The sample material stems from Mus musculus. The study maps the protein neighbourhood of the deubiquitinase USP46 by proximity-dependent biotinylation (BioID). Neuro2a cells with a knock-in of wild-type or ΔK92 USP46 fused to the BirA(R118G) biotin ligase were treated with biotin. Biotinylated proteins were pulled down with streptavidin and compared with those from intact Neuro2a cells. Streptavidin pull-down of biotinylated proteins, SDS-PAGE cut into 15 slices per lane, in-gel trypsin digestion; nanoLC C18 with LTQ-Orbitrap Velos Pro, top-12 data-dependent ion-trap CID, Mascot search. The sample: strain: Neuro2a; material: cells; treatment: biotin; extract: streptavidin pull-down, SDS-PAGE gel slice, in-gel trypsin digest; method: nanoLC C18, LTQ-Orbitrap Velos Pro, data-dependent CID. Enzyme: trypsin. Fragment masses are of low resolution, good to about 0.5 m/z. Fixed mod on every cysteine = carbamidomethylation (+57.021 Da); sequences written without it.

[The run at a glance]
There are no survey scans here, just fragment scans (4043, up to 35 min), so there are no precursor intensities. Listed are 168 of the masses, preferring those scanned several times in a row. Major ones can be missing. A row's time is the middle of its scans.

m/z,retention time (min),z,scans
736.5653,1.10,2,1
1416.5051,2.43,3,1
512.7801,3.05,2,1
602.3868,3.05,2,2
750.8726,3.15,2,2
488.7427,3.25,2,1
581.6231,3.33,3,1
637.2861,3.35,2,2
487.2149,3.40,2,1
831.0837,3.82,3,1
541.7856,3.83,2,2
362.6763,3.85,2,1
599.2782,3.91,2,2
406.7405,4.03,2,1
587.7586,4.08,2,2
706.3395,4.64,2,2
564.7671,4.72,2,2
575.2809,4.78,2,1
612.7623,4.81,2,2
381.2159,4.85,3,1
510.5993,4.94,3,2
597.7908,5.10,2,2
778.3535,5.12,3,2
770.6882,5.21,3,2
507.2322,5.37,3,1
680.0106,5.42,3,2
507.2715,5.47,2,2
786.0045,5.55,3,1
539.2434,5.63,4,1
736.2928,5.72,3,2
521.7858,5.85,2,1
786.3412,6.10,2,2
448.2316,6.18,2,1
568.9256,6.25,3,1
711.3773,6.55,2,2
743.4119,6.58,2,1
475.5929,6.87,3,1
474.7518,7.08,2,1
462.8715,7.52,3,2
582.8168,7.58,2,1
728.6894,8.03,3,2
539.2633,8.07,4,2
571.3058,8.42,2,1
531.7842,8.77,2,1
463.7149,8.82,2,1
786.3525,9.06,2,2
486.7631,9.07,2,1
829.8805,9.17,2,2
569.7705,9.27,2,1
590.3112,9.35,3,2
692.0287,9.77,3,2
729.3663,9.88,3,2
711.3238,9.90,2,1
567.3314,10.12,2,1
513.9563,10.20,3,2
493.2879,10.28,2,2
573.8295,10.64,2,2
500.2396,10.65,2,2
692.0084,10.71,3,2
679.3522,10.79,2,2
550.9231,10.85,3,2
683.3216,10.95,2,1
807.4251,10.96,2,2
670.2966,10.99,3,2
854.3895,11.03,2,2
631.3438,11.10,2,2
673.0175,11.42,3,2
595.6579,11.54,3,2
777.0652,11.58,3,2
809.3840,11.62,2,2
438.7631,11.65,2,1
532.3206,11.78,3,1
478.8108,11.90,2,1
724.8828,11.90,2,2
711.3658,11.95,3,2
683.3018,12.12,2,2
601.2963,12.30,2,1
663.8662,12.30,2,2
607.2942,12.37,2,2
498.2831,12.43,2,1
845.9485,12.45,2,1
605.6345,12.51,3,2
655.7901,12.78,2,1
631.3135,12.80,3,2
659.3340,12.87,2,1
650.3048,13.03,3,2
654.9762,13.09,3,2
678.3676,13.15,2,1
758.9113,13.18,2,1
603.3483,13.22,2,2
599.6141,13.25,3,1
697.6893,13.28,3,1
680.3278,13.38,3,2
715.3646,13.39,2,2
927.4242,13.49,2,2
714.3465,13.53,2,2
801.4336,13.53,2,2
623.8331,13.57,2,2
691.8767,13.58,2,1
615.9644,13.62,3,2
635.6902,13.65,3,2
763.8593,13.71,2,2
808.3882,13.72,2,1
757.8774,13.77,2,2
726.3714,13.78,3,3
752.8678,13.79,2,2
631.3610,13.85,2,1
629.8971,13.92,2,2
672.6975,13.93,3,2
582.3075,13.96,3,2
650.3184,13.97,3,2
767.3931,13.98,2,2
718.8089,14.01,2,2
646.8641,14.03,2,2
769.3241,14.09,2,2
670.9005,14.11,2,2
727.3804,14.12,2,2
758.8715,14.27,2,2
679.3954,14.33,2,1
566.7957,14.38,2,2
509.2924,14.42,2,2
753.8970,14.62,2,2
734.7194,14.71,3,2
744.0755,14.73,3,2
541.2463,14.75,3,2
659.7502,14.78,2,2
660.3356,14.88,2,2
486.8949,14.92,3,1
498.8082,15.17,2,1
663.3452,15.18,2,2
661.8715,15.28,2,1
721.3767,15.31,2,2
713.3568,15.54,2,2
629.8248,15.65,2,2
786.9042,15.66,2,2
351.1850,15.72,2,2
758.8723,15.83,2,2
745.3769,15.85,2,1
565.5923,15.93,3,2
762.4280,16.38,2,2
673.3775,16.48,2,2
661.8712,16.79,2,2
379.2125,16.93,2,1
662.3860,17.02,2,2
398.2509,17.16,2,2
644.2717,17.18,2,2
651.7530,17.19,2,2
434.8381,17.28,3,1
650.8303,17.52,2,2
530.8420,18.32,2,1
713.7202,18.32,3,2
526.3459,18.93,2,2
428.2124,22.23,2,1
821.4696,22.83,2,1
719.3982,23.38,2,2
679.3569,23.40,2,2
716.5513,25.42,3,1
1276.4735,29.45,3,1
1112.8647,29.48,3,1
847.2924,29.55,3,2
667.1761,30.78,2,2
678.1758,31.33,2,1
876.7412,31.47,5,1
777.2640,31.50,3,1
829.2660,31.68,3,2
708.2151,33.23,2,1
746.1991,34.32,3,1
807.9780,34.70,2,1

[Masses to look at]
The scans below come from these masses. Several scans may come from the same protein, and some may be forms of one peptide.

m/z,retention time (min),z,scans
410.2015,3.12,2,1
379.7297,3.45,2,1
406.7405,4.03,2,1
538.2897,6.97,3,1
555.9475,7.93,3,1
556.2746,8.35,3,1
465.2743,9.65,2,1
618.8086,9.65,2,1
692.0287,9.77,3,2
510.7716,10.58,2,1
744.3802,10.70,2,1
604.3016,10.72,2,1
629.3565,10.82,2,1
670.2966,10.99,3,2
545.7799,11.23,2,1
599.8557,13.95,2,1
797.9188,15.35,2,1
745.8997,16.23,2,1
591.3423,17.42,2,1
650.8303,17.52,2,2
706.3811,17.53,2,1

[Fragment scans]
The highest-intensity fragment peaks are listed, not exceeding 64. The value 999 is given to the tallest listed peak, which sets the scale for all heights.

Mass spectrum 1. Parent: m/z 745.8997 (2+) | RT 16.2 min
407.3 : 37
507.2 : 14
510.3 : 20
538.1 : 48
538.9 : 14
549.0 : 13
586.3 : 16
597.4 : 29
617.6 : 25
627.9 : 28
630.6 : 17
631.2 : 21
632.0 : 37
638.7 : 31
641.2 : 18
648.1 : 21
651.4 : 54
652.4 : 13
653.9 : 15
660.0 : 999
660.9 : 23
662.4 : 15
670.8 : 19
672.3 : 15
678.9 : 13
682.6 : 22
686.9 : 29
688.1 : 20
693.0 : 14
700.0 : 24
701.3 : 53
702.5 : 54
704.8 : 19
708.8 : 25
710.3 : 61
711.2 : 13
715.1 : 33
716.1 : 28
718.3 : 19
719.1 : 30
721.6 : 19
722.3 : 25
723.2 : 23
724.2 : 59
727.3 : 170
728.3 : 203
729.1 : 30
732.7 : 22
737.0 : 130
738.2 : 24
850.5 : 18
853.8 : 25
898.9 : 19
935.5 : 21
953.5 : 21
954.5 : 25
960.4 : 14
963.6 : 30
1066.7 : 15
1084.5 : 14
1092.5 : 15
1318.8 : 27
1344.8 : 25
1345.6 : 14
Proposed sequence: ATPEEIQALMFLK
Est. probability: 99%
Peak identities:
- y11++, 660.0
- precursor-H2O++, 737.0
- y5+, 651.4
- y3+, 407.3
- y8+, 963.6
- y11+, 1318.8
- b12+, 1344.8
- b9+, 953.5
- b9-H2O+, 935.5
- b5-H2O+, 510.3
- b12+ isotope, 1345.6
- b10+, 1084.5
- y5+ isotope, 652.4

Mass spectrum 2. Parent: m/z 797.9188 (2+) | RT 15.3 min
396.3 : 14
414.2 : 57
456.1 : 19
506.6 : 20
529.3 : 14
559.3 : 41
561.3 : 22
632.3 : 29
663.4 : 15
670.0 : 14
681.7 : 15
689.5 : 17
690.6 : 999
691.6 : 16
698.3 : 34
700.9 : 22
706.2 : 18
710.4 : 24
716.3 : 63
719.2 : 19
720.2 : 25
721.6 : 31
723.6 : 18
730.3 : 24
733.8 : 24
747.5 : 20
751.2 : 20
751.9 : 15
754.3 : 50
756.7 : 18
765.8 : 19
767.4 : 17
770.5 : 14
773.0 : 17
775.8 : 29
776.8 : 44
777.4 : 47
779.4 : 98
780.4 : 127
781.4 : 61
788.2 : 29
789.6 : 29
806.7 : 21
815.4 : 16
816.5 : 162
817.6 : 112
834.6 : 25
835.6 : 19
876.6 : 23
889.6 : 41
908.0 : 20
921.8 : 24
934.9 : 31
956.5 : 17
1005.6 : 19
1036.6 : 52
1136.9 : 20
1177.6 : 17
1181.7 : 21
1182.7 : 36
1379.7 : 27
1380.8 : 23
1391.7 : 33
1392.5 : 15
Proposed sequence: TNPM[Oxidation]VFLSQFPLGK
Est. probability: 99%
Peak identities:
- y12++, 690.6
- y4+, 414.2
- y9+, 1036.6
- b5+, 559.3
- y8+, 889.6
- b12+, 1391.7
- y12+, 1379.7
- y12+ isotope, 1380.8
- y5+, 561.3
- b10+, 1181.7
- y13++, 747.5

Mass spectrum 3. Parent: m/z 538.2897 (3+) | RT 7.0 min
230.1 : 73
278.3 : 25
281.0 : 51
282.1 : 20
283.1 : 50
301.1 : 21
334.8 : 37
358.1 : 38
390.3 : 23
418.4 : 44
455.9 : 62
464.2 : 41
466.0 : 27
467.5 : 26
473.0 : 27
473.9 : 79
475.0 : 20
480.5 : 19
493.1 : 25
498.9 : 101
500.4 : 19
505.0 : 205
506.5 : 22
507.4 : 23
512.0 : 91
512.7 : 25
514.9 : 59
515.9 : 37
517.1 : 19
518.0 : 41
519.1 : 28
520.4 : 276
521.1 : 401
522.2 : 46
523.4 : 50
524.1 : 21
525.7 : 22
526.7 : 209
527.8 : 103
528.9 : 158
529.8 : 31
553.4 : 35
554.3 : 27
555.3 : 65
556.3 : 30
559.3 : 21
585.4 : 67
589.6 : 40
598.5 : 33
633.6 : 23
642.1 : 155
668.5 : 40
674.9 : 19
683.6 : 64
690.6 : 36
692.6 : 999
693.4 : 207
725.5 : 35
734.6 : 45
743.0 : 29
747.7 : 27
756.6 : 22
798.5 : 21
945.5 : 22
Proposed sequence: TQTLDKEELHALSK
Est. probability: 99%
Peak identities:
- y12++, 692.6
- b9-H2O++ or b9-NH3++, 521.1
- y13+++, 505.0
- y11++, 642.1
- y13-H2O+++ or y13-NH3+++, 498.9
- b2+, 230.1
- y10++, 585.4
- y5+, 555.3
- y4+, 418.4
- y6+, 668.5
- y5+ isotope, 556.3
- b8+, 945.5
- y13++, 756.6
- b5+, 559.3

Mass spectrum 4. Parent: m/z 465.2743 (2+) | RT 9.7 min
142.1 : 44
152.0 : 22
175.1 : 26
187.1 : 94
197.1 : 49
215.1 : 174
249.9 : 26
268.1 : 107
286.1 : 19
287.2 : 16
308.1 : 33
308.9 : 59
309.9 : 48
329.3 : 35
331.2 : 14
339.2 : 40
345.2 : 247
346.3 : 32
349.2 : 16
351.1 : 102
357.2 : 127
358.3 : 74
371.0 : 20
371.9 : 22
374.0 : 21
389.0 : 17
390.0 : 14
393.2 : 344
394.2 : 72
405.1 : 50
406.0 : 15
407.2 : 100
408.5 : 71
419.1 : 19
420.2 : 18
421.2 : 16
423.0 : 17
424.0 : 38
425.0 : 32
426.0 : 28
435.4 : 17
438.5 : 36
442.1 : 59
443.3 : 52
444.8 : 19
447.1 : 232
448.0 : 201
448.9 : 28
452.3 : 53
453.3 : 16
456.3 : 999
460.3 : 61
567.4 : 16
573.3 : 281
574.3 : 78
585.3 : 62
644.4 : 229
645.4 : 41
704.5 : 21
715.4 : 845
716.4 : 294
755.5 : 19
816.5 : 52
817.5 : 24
Proposed sequence: LTAALDGLR
Est. probability: 99%
Peak identities:
- precursor-H2O++, 456.3
- y7+, 715.4
- y7+ isotope, 716.4
- y5+, 573.3
- y3+, 345.2
- y6+, 644.4
- b2+, 215.1
- b4+, 357.2
- b3-H2O+, 268.1
- a2+, 187.1
- y5+ isotope, 574.3
- b6+, 585.3
- y4+, 460.3
- b5-H2O+, 452.3
- y8+, 816.5
- b2-H2O+, 197.1
- y6+ isotope, 645.4
- b4-H2O+, 339.2
- a4+, 329.3
- y1+, 175.1
- y8+ isotope, 817.5
- b5-H2O+ isotope, 453.3

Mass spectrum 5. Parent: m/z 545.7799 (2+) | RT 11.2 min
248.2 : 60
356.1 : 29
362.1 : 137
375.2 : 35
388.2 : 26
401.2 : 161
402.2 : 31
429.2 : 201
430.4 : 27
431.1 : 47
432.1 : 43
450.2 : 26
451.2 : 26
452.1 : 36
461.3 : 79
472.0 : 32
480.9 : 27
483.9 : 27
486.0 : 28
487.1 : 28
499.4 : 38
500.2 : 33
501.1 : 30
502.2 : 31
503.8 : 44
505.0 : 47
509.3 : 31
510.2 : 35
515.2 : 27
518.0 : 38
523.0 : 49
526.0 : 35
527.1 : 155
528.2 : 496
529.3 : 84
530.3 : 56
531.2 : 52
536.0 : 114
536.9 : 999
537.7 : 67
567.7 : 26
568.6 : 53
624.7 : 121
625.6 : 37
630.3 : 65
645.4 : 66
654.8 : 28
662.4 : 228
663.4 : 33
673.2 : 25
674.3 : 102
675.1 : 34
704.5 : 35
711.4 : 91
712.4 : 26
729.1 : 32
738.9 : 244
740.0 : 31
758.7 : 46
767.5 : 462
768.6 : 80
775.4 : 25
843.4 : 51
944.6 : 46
Proposed sequence: [Gln->pyro-Glu]-QGFLNSVNTK
Est. probability: 99%
Peak identities:
- precursor-H2O++, 536.9
- y6+, 662.4
- b4+, 429.2
- a4+, 401.2
- y3+, 362.1
- b7-H2O+, 711.4
- y4+, 461.3
- y6-NH3+, 645.4
- b6+, 630.3
- y2+, 248.2
- b8+, 843.4
- b9+, 944.6
- y6+ isotope, 663.4
- b4+ isotope, 430.4
- y7+, 775.4

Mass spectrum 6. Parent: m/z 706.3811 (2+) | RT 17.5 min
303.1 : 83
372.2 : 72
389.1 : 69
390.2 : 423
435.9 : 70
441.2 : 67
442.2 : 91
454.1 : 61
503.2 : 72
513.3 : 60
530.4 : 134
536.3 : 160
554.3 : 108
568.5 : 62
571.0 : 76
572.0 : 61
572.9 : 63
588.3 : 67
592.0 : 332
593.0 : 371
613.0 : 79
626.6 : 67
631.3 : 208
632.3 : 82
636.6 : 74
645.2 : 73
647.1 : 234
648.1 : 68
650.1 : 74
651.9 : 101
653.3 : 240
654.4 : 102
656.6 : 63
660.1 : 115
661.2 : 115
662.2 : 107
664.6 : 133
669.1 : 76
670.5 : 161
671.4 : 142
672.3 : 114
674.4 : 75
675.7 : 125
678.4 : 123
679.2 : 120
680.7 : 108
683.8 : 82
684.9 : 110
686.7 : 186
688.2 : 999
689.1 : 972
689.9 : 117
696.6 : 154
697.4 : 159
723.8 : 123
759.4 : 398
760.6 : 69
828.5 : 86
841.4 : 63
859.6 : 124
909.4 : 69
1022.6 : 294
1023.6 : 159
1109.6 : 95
Proposed sequence: [Gln->pyro-Glu]-QLESLVQQLSQR
Est. probability: 99%
Peak identities:
- y3+, 390.2
- y6+, 759.4
- b9+, 1022.6
- b6+, 653.3
- y5+, 631.3
- b5-H2O+, 536.3
- precursor-H2O++, 697.4
- b9+ isotope, 1023.6
- b5+, 554.3
- b6+ isotope, 654.4
- b10+, 1109.6
- y2+, 303.1
- y5+ isotope, 632.3
- y4+, 503.2
- y3-H2O+, 372.2
- b8+, 909.4
- y6+ isotope, 760.6
- b4+, 441.2
- y7-NH3+, 841.4

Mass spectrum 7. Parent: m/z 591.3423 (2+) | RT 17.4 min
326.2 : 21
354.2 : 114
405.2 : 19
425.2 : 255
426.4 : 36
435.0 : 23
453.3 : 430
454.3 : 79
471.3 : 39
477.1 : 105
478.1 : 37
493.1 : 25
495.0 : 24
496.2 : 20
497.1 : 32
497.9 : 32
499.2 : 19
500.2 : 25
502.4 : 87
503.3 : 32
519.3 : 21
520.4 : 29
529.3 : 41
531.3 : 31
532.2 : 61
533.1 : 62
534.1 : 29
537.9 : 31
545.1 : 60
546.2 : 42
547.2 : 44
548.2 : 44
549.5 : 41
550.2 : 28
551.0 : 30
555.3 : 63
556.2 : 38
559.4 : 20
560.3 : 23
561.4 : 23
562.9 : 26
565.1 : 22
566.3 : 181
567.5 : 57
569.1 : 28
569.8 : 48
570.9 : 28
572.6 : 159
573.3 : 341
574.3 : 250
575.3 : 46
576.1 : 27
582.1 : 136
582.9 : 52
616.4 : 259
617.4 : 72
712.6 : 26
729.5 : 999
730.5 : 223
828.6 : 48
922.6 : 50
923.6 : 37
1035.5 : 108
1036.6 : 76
Proposed sequence: [Gln->pyro-Glu]-QELVLNELIK
Est. probability: 99%
Peak identities:
- y6+, 729.5
- b4+, 453.3
- y5+, 616.4
- a4+, 425.2
- y6+ isotope, 730.5
- b5+, 566.3
- precursor-H2O++, 582.1
- b3+, 354.2
- b9+, 1035.5
- y4+, 502.4
- b4+ isotope, 454.3
- b9+ isotope, 1036.6
- y5+ isotope, 617.4
- b5+ isotope, 567.5
- b8+, 922.6
- y7+, 828.6
- y4+ isotope, 503.3
- a3+, 326.2

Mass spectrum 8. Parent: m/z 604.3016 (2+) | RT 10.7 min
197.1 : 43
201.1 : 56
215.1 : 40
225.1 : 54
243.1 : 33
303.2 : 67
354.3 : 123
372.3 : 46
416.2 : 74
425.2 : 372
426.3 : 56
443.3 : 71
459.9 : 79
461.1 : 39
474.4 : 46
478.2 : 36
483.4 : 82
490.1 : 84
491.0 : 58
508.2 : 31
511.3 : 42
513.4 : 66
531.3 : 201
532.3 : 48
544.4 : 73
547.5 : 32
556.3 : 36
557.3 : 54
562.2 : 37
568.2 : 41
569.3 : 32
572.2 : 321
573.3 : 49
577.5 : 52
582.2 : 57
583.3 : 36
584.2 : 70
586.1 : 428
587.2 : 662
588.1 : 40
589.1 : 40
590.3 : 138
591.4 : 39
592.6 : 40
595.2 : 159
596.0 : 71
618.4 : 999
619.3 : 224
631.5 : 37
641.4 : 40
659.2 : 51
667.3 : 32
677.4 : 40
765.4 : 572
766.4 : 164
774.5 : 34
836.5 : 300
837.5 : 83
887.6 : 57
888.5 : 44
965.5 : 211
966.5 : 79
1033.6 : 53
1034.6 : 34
Proposed sequence: ELEAFSDLQR
Est. probability: 99%
Peak identities:
- y5+, 618.4
- y6+, 765.4
- b4-H2O+, 425.2
- b5-H2O+, 572.2
- y7+, 836.5
- y5+ isotope, 619.3
- y8+, 965.5
- y4+, 531.3
- y6+ isotope, 766.4
- precursor-H2O++, 595.2
- b5+, 590.3
- b3-H2O+, 354.3
- y7+ isotope, 837.5
- y8++, 483.4
- y8+ isotope, 966.5
- b4+, 443.3
- y2+, 303.2
- y4-H2O+, 513.4
- b4-H2O+ isotope, 426.3
- b2-H2O+, 225.1
- b9+, 1033.6
- b6-H2O+, 659.2
- b5-H2O+ isotope, 573.3
- y4+ isotope, 532.3
- b3+, 372.3
- b6+, 677.4
- a2+, 215.1
- b5+ isotope, 591.4
- b9+ isotope, 1034.6
- b2+, 243.1

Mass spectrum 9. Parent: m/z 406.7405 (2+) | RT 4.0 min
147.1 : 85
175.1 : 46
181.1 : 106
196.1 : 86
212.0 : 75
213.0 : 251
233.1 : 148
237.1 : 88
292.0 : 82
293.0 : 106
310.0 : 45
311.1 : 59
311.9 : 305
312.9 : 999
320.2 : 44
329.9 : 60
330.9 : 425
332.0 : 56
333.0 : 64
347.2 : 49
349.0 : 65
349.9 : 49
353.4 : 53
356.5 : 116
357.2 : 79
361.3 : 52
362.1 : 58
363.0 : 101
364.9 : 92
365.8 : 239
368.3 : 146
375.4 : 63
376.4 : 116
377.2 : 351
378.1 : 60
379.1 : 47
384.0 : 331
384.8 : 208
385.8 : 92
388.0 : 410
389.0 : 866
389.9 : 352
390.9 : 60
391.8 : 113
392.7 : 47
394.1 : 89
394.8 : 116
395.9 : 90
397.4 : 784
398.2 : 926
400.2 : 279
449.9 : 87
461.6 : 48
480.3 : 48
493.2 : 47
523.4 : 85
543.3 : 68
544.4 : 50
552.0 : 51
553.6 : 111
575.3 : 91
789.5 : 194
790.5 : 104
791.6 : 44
Proposed sequence: KHGTKNK
Est. probability: 30%
Peak identities:
- y3+, 389.0
- precursor-H2O++, 397.4
- y1+, 147.1

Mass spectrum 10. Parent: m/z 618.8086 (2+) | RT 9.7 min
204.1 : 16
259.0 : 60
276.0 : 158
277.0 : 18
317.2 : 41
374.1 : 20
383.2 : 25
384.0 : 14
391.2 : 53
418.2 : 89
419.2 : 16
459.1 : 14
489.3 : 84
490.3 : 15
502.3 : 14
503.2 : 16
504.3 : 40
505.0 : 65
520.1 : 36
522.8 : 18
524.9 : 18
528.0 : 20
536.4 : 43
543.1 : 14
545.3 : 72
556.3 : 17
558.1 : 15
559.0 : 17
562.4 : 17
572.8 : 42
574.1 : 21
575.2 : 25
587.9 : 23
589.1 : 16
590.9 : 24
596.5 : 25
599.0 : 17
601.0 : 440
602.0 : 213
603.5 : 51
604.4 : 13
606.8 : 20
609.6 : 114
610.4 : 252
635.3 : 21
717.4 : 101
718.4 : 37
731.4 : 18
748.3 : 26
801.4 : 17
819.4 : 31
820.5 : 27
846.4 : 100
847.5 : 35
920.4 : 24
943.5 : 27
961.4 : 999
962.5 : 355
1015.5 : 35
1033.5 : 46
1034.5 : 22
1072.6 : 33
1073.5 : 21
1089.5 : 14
Proposed sequence: FQDEDLATLGK
Est. probability: 99%
Peak identities:
- y9+, 961.4
- y9+ isotope, 962.5
- b2+, 276.0
- precursor-H2O++, 609.6
- y7+, 717.4
- y8+, 846.4
- y4+, 418.2
- y5+, 489.3
- y10++, 545.3
- b2-NH3+, 259.0
- b3+, 391.2
- b9+, 1033.5
- y3+, 317.2
- y7+ isotope, 718.4
- b4+, 520.1
- b9-H2O+, 1015.5
- y8+ isotope, 847.5
- b7+, 819.4
- y9-H2O+, 943.5
- b6+, 748.3
- b8+, 920.4
- b9+ isotope, 1034.5
- b5+, 635.3
- b3-NH3+, 374.1
- y2+, 204.1
- y4+ isotope, 419.2
- y5+ isotope, 490.3

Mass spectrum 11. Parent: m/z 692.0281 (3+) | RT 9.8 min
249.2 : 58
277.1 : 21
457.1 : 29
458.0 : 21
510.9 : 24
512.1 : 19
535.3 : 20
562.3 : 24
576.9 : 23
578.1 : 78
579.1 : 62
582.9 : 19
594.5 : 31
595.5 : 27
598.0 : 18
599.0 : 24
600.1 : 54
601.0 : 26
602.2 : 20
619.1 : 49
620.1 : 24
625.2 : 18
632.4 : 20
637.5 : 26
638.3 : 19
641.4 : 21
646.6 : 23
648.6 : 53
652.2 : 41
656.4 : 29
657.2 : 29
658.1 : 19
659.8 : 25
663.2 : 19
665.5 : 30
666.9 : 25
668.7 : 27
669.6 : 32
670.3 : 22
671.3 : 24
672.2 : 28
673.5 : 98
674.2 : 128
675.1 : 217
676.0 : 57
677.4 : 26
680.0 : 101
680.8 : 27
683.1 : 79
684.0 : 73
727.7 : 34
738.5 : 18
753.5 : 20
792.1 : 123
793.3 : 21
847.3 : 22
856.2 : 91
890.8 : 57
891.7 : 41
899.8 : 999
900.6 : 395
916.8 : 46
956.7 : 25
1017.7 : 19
Proposed sequence: YISQEEQSTAALTLYTKK
Est. probability: 90%
Peak identities:
- y16++, 899.8
- y14++, 792.1
- y15++, 856.2
- a2+, 249.2
- y11++, 599.0
- b2+, 277.1

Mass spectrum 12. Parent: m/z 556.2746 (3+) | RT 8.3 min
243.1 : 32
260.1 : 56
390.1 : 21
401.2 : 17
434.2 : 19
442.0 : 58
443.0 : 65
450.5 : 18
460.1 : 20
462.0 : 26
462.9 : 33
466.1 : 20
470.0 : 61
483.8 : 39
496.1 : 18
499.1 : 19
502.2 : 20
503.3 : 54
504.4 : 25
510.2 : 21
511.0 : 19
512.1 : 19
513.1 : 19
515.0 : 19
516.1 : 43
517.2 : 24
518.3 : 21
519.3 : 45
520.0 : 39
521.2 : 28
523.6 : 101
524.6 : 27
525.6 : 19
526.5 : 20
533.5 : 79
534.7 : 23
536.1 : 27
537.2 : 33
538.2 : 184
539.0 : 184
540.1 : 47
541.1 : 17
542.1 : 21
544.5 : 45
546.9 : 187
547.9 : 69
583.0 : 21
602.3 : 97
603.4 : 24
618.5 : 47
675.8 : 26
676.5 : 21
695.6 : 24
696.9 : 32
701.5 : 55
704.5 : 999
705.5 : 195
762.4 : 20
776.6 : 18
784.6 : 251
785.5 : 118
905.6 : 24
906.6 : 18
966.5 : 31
Proposed sequence: VCGDSDKGFVVIN[Deamidated]QK
Est. probability: 75%
Close rivals: VCGDSDKGFVVINQ[Deamidated]K 25%
The site of the modification is ambiguous.
Peak identities under the best match:
- y13++, 704.5
- y14++, 784.6
- y14+++, 523.6
- y5+, 602.3
- b2+, 260.1
- y6+, 701.5
- y4+, 503.3
- y11++, 618.5
- b5+, 519.3
- b9++, 483.8
- b13++, 696.9
- b9+, 966.5
- y5+ isotope, 603.4
- y8+, 905.6
- y3+, 390.1
- b11++, 583.0
- b7+, 762.4

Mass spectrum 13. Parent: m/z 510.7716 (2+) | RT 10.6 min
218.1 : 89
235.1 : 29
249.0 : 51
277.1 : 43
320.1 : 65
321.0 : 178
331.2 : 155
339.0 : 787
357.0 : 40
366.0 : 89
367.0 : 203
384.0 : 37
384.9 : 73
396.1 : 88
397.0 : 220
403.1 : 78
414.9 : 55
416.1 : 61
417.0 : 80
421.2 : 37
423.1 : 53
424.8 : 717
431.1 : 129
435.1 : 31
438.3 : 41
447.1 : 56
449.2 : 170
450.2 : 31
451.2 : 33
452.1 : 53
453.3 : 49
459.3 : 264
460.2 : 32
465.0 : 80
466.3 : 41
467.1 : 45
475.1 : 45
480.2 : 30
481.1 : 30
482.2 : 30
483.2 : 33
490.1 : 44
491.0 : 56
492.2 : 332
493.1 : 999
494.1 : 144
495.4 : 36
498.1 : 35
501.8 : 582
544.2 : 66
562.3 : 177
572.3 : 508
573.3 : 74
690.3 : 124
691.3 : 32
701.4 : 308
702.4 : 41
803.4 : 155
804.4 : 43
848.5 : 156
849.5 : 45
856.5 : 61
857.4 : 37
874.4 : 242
Proposed sequence: GDFELQIAK
Est. probability: 99%
Peak identities:
- y7++, 424.8
- precursor-H2O++, 501.8
- y5+, 572.3
- y6+, 701.4
- y4+, 459.3
- b8+, 874.4
- b5+, 562.3
- b4+, 449.2
- y7+, 848.5
- y3+, 331.2
- b7+, 803.4
- b4-H2O+, 431.1
- b6+, 690.3
- y2+, 218.1
- y5+ isotope, 573.3
- b5-H2O+, 544.2
- b3+, 320.1
- b8-H2O+, 856.5
- y7+ isotope, 849.5
- b7+ isotope, 804.4
- y6+ isotope, 702.4
- a4+, 421.2
- y4+ isotope, 460.2
- b6+ isotope, 691.3
- b4+ isotope, 450.2

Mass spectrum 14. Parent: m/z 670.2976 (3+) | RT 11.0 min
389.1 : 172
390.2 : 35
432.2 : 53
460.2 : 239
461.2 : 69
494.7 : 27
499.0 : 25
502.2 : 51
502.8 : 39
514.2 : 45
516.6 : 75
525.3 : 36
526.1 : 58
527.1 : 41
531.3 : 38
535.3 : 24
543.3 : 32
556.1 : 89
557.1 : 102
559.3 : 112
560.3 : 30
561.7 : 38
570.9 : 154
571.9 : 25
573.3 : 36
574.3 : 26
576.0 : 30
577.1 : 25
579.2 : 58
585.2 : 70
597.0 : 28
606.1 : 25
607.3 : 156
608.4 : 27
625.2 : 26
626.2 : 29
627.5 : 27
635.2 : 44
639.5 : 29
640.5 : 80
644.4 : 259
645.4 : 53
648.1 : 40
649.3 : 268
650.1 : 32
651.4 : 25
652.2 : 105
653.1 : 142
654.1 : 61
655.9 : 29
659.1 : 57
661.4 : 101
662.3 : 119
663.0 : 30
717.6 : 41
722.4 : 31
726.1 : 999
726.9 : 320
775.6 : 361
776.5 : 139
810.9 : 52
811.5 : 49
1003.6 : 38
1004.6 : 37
Proposed sequence: [Gln->pyro-Glu]-QYNAVYFHPDTFHCAR
Est. probability: 90%
Peak identities:
- y11++, 726.1
- y12++, 775.6
- y10++, 644.4
- b4+, 460.2
- b3+, 389.1
- y9++, 570.9
- b5+, 559.3
- b4+ isotope, 461.2
- y8+, 1003.6
- b3+ isotope, 390.2
- b6+, 722.4
- b5+ isotope, 560.3

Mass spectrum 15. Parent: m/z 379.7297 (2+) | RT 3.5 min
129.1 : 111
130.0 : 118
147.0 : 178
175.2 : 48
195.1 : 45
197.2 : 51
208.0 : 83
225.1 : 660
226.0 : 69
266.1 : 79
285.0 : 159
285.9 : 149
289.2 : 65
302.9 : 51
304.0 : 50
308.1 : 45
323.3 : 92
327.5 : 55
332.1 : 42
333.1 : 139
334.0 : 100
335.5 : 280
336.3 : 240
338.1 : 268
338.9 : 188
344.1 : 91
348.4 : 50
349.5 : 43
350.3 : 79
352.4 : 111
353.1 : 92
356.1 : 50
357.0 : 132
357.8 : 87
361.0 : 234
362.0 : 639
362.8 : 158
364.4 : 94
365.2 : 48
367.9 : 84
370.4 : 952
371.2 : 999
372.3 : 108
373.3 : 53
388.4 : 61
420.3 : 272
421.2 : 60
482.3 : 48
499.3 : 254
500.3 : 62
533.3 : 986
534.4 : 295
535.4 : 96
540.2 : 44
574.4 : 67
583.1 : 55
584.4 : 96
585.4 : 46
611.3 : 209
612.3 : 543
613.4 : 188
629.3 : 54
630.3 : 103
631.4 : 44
Proposed sequence: KPLSASR
Est. probability: 95%
Peak identities:
- y5+, 533.3
- precursor-H2O++, 370.4
- y5+ isotope, 534.4
- y4+, 420.3
- y3+, 333.1
- y6+, 630.3
- b6+, 584.4
- b2-H2O+, 208.0
- y4+ isotope, 421.2
- y1+, 175.2
- b6+ isotope, 585.4
- y6+ isotope, 631.4

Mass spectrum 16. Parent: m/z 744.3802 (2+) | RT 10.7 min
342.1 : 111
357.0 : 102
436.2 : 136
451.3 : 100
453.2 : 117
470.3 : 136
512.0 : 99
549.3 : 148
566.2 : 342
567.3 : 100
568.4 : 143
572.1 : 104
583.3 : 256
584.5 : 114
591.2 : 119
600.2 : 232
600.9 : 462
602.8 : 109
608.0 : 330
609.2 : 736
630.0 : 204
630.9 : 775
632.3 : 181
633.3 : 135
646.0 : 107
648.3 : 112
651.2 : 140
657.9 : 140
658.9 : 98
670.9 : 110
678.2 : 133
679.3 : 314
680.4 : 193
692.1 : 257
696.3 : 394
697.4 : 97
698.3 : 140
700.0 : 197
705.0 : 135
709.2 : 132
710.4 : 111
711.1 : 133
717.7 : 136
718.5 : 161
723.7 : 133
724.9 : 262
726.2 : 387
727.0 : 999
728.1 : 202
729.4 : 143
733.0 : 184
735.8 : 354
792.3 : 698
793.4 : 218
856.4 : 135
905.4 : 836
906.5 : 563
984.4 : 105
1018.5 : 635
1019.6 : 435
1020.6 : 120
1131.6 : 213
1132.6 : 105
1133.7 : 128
Proposed sequence: GGNQLLLCDQELK
Est. probability: 99%
Peak identities:
- y7+, 905.4
- y6+, 792.3
- y8+, 1018.5
- y7+ isotope, 906.5
- y8+ isotope, 1019.6
- b7+, 696.3
- precursor-H2O++, 735.8
- y9++ or b6-NH3+, 566.2
- b7-NH3+, 679.3
- b6+, 583.3
- y6+ isotope, 793.4
- y9+, 1131.6
- y5+, 632.3
- b5+, 470.3
- b8+, 856.4
- b5-NH3+, 453.2
- y9+ isotope, 1132.6
- b4+, 357.0
- b7+ isotope, 697.4

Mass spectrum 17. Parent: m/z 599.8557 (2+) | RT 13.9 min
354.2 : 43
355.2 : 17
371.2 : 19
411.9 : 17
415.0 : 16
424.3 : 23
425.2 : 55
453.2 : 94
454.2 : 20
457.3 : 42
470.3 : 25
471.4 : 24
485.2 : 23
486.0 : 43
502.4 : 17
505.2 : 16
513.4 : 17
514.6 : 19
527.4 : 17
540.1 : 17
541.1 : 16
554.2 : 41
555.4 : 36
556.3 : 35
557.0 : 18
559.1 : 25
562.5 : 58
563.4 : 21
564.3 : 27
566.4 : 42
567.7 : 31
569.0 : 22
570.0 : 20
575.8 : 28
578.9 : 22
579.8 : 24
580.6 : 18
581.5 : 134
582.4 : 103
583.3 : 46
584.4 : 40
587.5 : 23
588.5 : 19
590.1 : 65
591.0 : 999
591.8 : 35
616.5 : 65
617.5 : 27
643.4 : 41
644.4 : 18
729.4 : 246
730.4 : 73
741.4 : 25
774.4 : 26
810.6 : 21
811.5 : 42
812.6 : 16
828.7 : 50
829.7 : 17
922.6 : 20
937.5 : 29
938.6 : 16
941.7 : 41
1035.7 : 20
Compared with scan 7, the neutral mass is about 17.03 Da heavier. The peaks in common include scan 7's y5+, y6+ and y7+. Moved by the same mass: that scan's b4+ to 470.3.
Proposed sequence: QELVLNELIK
Est. probability: 99%
Peak identities:
- precursor-H2O++, 591.0
- y6+, 729.4
- b4-NH3+, 453.2
- y6+ isotope, 730.4
- y5+, 616.5
- y7+, 828.7
- b3-NH3+, 354.2
- b5-NH3+, 566.4
- y7-NH3+, 811.5
- y8+, 941.7
- y5+ isotope, 617.5
- b4+, 470.3
- y7-H2O+, 810.6
- b8-NH3+, 922.6
- b9-NH3+, 1035.7
- b4-NH3+ isotope, 454.2
- y7+ isotope, 829.7
- y7-NH3+ isotope, 812.6

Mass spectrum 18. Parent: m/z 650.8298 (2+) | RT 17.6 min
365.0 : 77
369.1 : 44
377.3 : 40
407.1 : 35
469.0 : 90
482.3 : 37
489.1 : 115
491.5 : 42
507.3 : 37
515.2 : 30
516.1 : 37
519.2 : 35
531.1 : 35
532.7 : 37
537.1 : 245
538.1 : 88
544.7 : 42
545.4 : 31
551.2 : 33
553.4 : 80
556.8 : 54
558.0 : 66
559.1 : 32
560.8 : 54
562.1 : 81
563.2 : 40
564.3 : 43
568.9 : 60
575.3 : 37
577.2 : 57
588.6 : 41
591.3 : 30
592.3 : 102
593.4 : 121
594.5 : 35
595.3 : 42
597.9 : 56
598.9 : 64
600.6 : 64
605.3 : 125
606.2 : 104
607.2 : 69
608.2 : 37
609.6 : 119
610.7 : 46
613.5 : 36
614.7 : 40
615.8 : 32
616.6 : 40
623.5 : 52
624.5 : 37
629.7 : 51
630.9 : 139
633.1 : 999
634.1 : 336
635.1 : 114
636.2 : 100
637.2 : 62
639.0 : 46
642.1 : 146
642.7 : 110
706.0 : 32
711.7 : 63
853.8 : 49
Proposed sequence: unknown

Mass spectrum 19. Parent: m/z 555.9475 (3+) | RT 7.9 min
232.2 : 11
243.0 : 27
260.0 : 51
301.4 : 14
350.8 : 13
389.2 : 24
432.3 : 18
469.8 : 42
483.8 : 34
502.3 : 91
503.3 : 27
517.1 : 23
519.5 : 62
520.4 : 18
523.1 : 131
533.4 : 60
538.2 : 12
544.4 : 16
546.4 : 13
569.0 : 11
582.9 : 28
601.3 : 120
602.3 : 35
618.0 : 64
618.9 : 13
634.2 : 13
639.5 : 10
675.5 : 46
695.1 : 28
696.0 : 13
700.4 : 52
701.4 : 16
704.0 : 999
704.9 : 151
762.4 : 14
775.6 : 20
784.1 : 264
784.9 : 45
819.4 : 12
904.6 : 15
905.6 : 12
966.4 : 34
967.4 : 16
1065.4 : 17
Proposed sequence: VCGDSDKGFVVINQK
Est. probability: 99%
Peak identities:
- y13++, 704.0
- y14++, 784.1
- y14+++, 523.1
- y5+, 601.3
- y4+, 502.3
- y11++, 618.0
- b10++, 533.4
- y6+, 700.4
- b2+, 260.0
- y12++, 675.5
- y13+++, 469.8
- y5+ isotope, 602.3
- b9++, 483.8
- b9+, 966.4
- b11++, 582.9
- y4+ isotope, 503.3
- y3+, 389.2
- b10+, 1065.4
- b9+ isotope, 967.4
- y6+ isotope, 701.4

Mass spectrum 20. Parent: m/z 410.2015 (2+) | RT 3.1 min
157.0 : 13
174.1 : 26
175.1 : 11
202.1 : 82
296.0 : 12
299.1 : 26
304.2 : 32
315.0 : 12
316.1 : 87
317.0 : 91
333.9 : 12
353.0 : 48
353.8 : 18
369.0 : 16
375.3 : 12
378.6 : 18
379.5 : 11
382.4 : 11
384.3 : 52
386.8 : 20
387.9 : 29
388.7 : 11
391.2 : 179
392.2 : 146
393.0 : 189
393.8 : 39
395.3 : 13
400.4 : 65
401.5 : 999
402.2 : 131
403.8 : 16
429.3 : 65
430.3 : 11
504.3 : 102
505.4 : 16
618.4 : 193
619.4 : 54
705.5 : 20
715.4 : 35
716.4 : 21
Proposed sequence: NSNLSER
Est. probability: 99%
Peak identities:
- precursor-H2O++, 401.5
- y5+, 618.4
- y3+, 391.2
- y4+, 504.3
- b3+, 316.1
- b2+, 202.1
- b4+, 429.3
- y5+ isotope, 619.4
- y2+, 304.2
- b3-NH3+, 299.1
- a2+, 174.1
- y4+ isotope, 505.4
- b4+ isotope, 430.3

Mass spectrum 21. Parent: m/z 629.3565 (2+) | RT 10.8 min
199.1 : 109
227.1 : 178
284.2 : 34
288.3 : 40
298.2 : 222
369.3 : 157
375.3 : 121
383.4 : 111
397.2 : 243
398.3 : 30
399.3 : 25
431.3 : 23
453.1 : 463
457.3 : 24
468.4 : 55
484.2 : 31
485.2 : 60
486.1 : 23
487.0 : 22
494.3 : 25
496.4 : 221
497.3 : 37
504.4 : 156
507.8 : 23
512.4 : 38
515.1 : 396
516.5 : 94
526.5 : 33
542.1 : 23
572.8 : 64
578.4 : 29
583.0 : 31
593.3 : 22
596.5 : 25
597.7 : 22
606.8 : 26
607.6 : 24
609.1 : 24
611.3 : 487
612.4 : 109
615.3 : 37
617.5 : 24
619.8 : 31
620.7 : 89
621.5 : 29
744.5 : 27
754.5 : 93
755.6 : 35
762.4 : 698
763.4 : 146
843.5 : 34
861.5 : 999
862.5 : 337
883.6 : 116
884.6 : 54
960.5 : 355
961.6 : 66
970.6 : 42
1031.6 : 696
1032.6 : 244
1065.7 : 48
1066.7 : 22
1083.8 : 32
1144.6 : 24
Proposed sequence: ILAVVEEESIR
Est. probability: 99%
Peak identities:
- y7+, 861.5
- y6+, 762.4
- y9+, 1031.6
- y8+, 960.5
- y7+ isotope, 862.5
- y9+ isotope, 1032.6
- b4+, 397.2
- b3+, 298.2
- b5+, 496.4
- b2+, 227.1
- a4+, 369.3
- y4+, 504.4
- y6+ isotope, 763.4
- y3+, 375.3
- b8+, 883.6
- a2+, 199.1
- y9++, 516.5
- b7+, 754.5
- precursor-H2O++, 620.7
- y8+ isotope, 961.6
- a5+, 468.4
- b8+ isotope, 884.6
- b10-H2O+, 1065.7
- b9+, 970.6
- y2+, 288.3
- b5+ isotope, 497.3
- y5-H2O+, 615.3
- b7+ isotope, 755.6
- y7-H2O+, 843.5
- b10+, 1083.8
- b4+ isotope, 398.3
- y10+, 1144.6
- y7++, 431.3
- b10-H2O+ isotope, 1066.7

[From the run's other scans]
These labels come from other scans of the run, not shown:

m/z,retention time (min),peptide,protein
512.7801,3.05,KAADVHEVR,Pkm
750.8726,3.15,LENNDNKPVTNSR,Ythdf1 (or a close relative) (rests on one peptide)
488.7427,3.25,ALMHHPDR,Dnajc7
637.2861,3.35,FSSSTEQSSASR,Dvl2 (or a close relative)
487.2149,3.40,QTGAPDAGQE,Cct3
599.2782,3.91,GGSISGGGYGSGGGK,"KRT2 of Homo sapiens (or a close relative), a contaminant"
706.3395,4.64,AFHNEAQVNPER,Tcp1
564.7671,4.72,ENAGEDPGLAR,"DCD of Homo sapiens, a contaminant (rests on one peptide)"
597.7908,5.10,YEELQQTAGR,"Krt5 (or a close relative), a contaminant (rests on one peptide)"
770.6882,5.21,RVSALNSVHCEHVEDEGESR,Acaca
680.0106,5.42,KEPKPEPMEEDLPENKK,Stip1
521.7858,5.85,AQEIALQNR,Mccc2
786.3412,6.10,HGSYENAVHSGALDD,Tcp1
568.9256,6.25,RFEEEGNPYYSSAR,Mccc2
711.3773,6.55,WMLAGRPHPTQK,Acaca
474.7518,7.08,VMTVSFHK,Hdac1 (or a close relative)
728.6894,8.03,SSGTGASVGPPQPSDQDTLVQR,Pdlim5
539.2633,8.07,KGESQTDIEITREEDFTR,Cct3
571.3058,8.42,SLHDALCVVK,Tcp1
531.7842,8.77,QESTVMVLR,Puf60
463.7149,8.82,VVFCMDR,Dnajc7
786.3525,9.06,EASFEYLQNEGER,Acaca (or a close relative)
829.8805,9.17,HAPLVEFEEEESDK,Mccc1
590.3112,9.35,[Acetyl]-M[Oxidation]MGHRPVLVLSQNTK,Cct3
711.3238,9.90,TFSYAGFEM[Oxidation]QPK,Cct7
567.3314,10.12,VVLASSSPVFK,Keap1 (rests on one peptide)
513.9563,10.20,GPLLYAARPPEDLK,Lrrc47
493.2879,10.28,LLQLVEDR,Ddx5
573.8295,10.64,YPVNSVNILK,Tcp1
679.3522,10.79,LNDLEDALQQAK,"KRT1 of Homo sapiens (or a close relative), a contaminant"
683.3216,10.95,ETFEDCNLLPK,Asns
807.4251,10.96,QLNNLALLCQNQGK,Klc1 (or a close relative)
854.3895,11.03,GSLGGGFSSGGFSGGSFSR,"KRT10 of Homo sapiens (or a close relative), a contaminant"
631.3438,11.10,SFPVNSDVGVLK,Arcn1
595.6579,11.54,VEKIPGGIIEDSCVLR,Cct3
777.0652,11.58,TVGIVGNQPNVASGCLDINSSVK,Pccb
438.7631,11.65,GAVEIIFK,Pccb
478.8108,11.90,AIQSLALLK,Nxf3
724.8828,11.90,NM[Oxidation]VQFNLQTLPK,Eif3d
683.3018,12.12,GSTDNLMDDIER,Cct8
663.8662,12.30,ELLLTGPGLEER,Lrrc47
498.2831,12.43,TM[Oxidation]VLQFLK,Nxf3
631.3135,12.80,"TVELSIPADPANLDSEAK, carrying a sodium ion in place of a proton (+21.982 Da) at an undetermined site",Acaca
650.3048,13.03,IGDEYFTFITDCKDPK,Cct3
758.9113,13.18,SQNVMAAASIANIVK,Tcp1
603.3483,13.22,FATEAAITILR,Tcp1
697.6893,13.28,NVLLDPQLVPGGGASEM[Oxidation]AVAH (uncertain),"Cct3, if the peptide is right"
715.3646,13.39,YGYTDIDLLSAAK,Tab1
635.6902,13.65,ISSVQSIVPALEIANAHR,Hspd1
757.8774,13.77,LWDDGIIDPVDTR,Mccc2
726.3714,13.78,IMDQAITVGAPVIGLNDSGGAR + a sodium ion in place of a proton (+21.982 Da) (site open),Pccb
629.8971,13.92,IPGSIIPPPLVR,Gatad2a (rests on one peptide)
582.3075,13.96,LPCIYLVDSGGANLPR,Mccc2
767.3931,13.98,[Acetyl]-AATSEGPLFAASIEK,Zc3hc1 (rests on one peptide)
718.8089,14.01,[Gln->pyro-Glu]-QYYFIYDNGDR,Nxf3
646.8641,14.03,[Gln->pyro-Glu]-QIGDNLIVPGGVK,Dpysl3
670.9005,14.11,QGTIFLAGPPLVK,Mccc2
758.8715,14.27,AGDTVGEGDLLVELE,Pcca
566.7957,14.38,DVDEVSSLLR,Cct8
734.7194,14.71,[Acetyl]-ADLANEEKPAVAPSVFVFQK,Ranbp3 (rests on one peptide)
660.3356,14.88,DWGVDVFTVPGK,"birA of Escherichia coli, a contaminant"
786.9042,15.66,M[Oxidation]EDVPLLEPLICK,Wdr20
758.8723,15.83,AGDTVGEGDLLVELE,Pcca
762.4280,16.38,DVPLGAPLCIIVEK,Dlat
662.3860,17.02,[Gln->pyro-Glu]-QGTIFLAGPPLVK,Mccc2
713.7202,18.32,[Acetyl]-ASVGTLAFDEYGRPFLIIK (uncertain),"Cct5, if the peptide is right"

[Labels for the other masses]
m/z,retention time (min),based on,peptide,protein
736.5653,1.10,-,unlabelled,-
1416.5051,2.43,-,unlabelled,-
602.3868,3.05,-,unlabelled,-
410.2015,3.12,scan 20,NSNLSER,Haus3
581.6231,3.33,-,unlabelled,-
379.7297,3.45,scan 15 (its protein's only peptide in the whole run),KPLSASR,Ccdc191 (rests on one peptide)
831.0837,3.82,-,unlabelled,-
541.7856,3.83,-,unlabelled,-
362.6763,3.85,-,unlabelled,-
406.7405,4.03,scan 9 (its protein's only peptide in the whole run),KHGTKNK (only a guess),"Chmp4b, if the peptide is right (rests on one peptide)"
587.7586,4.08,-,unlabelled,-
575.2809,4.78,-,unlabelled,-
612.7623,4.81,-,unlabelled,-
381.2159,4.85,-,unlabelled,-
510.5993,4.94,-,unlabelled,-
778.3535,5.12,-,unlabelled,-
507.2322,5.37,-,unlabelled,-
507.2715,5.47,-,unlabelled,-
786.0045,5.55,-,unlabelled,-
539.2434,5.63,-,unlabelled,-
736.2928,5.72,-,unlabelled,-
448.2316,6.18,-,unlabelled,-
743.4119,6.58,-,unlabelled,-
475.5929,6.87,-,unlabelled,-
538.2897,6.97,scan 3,TQTLDKEELHALSK,Hdac10
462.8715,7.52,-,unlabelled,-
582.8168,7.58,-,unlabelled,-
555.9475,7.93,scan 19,VCGDSDKGFVVINQK,Cct6a
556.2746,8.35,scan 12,VCGDSDKGFVVIN[Deamidated]QK (site uncertain),Cct6a
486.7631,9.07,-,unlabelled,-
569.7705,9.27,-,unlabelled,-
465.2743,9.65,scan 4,LTAALDGLR,Hdac10
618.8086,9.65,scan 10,FQDEDLATLGK,Hdac10
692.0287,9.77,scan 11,YISQEEQSTAALTLYTKK,Haus3
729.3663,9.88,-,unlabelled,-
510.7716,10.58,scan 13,GDFELQIAK,Haus3
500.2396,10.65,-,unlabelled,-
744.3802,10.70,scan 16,GGNQLLLCDQELK,Haus3
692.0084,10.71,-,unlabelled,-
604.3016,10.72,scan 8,ELEAFSDLQR,Haus3
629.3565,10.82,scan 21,ILAVVEEESIR,Hdac10
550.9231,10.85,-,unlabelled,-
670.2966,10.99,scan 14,[Gln->pyro-Glu]-QYNAVYFHPDTFHCAR,Hdac10
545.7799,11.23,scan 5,[Gln->pyro-Glu]-QGFLNSVNTK,Haus3
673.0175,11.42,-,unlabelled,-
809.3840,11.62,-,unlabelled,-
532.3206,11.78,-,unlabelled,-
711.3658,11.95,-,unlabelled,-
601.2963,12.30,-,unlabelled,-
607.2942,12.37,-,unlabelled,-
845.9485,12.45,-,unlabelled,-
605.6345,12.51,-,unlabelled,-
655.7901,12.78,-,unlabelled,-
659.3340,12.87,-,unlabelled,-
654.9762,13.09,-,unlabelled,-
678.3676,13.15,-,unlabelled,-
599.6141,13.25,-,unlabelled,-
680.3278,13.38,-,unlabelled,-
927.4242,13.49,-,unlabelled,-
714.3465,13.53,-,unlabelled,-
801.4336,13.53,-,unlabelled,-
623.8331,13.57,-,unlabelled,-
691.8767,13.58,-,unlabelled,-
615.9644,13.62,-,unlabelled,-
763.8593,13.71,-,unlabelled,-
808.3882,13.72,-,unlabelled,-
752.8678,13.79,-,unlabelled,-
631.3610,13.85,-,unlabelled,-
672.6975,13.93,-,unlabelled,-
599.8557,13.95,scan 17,QELVLNELIK,Haus3
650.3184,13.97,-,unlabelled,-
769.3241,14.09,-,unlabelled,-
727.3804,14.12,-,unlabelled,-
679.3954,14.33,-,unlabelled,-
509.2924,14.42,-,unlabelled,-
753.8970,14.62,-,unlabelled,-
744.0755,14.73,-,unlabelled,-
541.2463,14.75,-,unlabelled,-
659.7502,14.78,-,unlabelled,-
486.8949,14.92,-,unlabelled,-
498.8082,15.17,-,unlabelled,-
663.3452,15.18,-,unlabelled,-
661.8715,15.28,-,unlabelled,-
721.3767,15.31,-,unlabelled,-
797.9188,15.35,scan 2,TNPM[Oxidation]VFLSQFPLGK,Haus3
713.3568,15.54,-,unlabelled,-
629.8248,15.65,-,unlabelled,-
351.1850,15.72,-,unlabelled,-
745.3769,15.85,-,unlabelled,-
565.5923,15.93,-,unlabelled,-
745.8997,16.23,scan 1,ATPEEIQALMFLK,Hdac10
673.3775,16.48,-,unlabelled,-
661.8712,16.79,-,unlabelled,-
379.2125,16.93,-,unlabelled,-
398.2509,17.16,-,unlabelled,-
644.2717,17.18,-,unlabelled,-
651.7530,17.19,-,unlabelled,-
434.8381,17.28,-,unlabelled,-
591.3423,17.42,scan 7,[Gln->pyro-Glu]-QELVLNELIK,Haus3
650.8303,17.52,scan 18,unlabelled,-
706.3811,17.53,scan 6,[Gln->pyro-Glu]-QLESLVQQLSQR,Haus3
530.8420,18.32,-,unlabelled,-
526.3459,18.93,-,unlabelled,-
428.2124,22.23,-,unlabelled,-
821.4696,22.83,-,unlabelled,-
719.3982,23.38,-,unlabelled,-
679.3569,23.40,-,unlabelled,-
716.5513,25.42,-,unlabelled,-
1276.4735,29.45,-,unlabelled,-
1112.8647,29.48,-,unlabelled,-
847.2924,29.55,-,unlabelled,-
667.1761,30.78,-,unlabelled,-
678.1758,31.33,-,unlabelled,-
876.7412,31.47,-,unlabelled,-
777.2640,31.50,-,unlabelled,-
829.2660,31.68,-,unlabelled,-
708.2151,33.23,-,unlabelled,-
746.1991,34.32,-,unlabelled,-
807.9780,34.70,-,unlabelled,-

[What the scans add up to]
- Scans 1, 3, 4, 10, 14 and 21: 6 peptides of Polyamine deacetylase HDAC10 (Hdac10, Q6P3E7). These scans cover residues 31-39, 75-104, 450-460, 603-613 and 637-649 of its 666 residues.
- Scans 2, 5, 6, 7, 8, 11, 13, 16, 17 and 20: 9 peptides of HAUS augmin-like complex subunit 3 (Haus3, Q8QZX2). These scans cover residues 57-66, 152-161, 182-220, 354-362, 370-379, 404-415 and 517-529 of its 570 residues.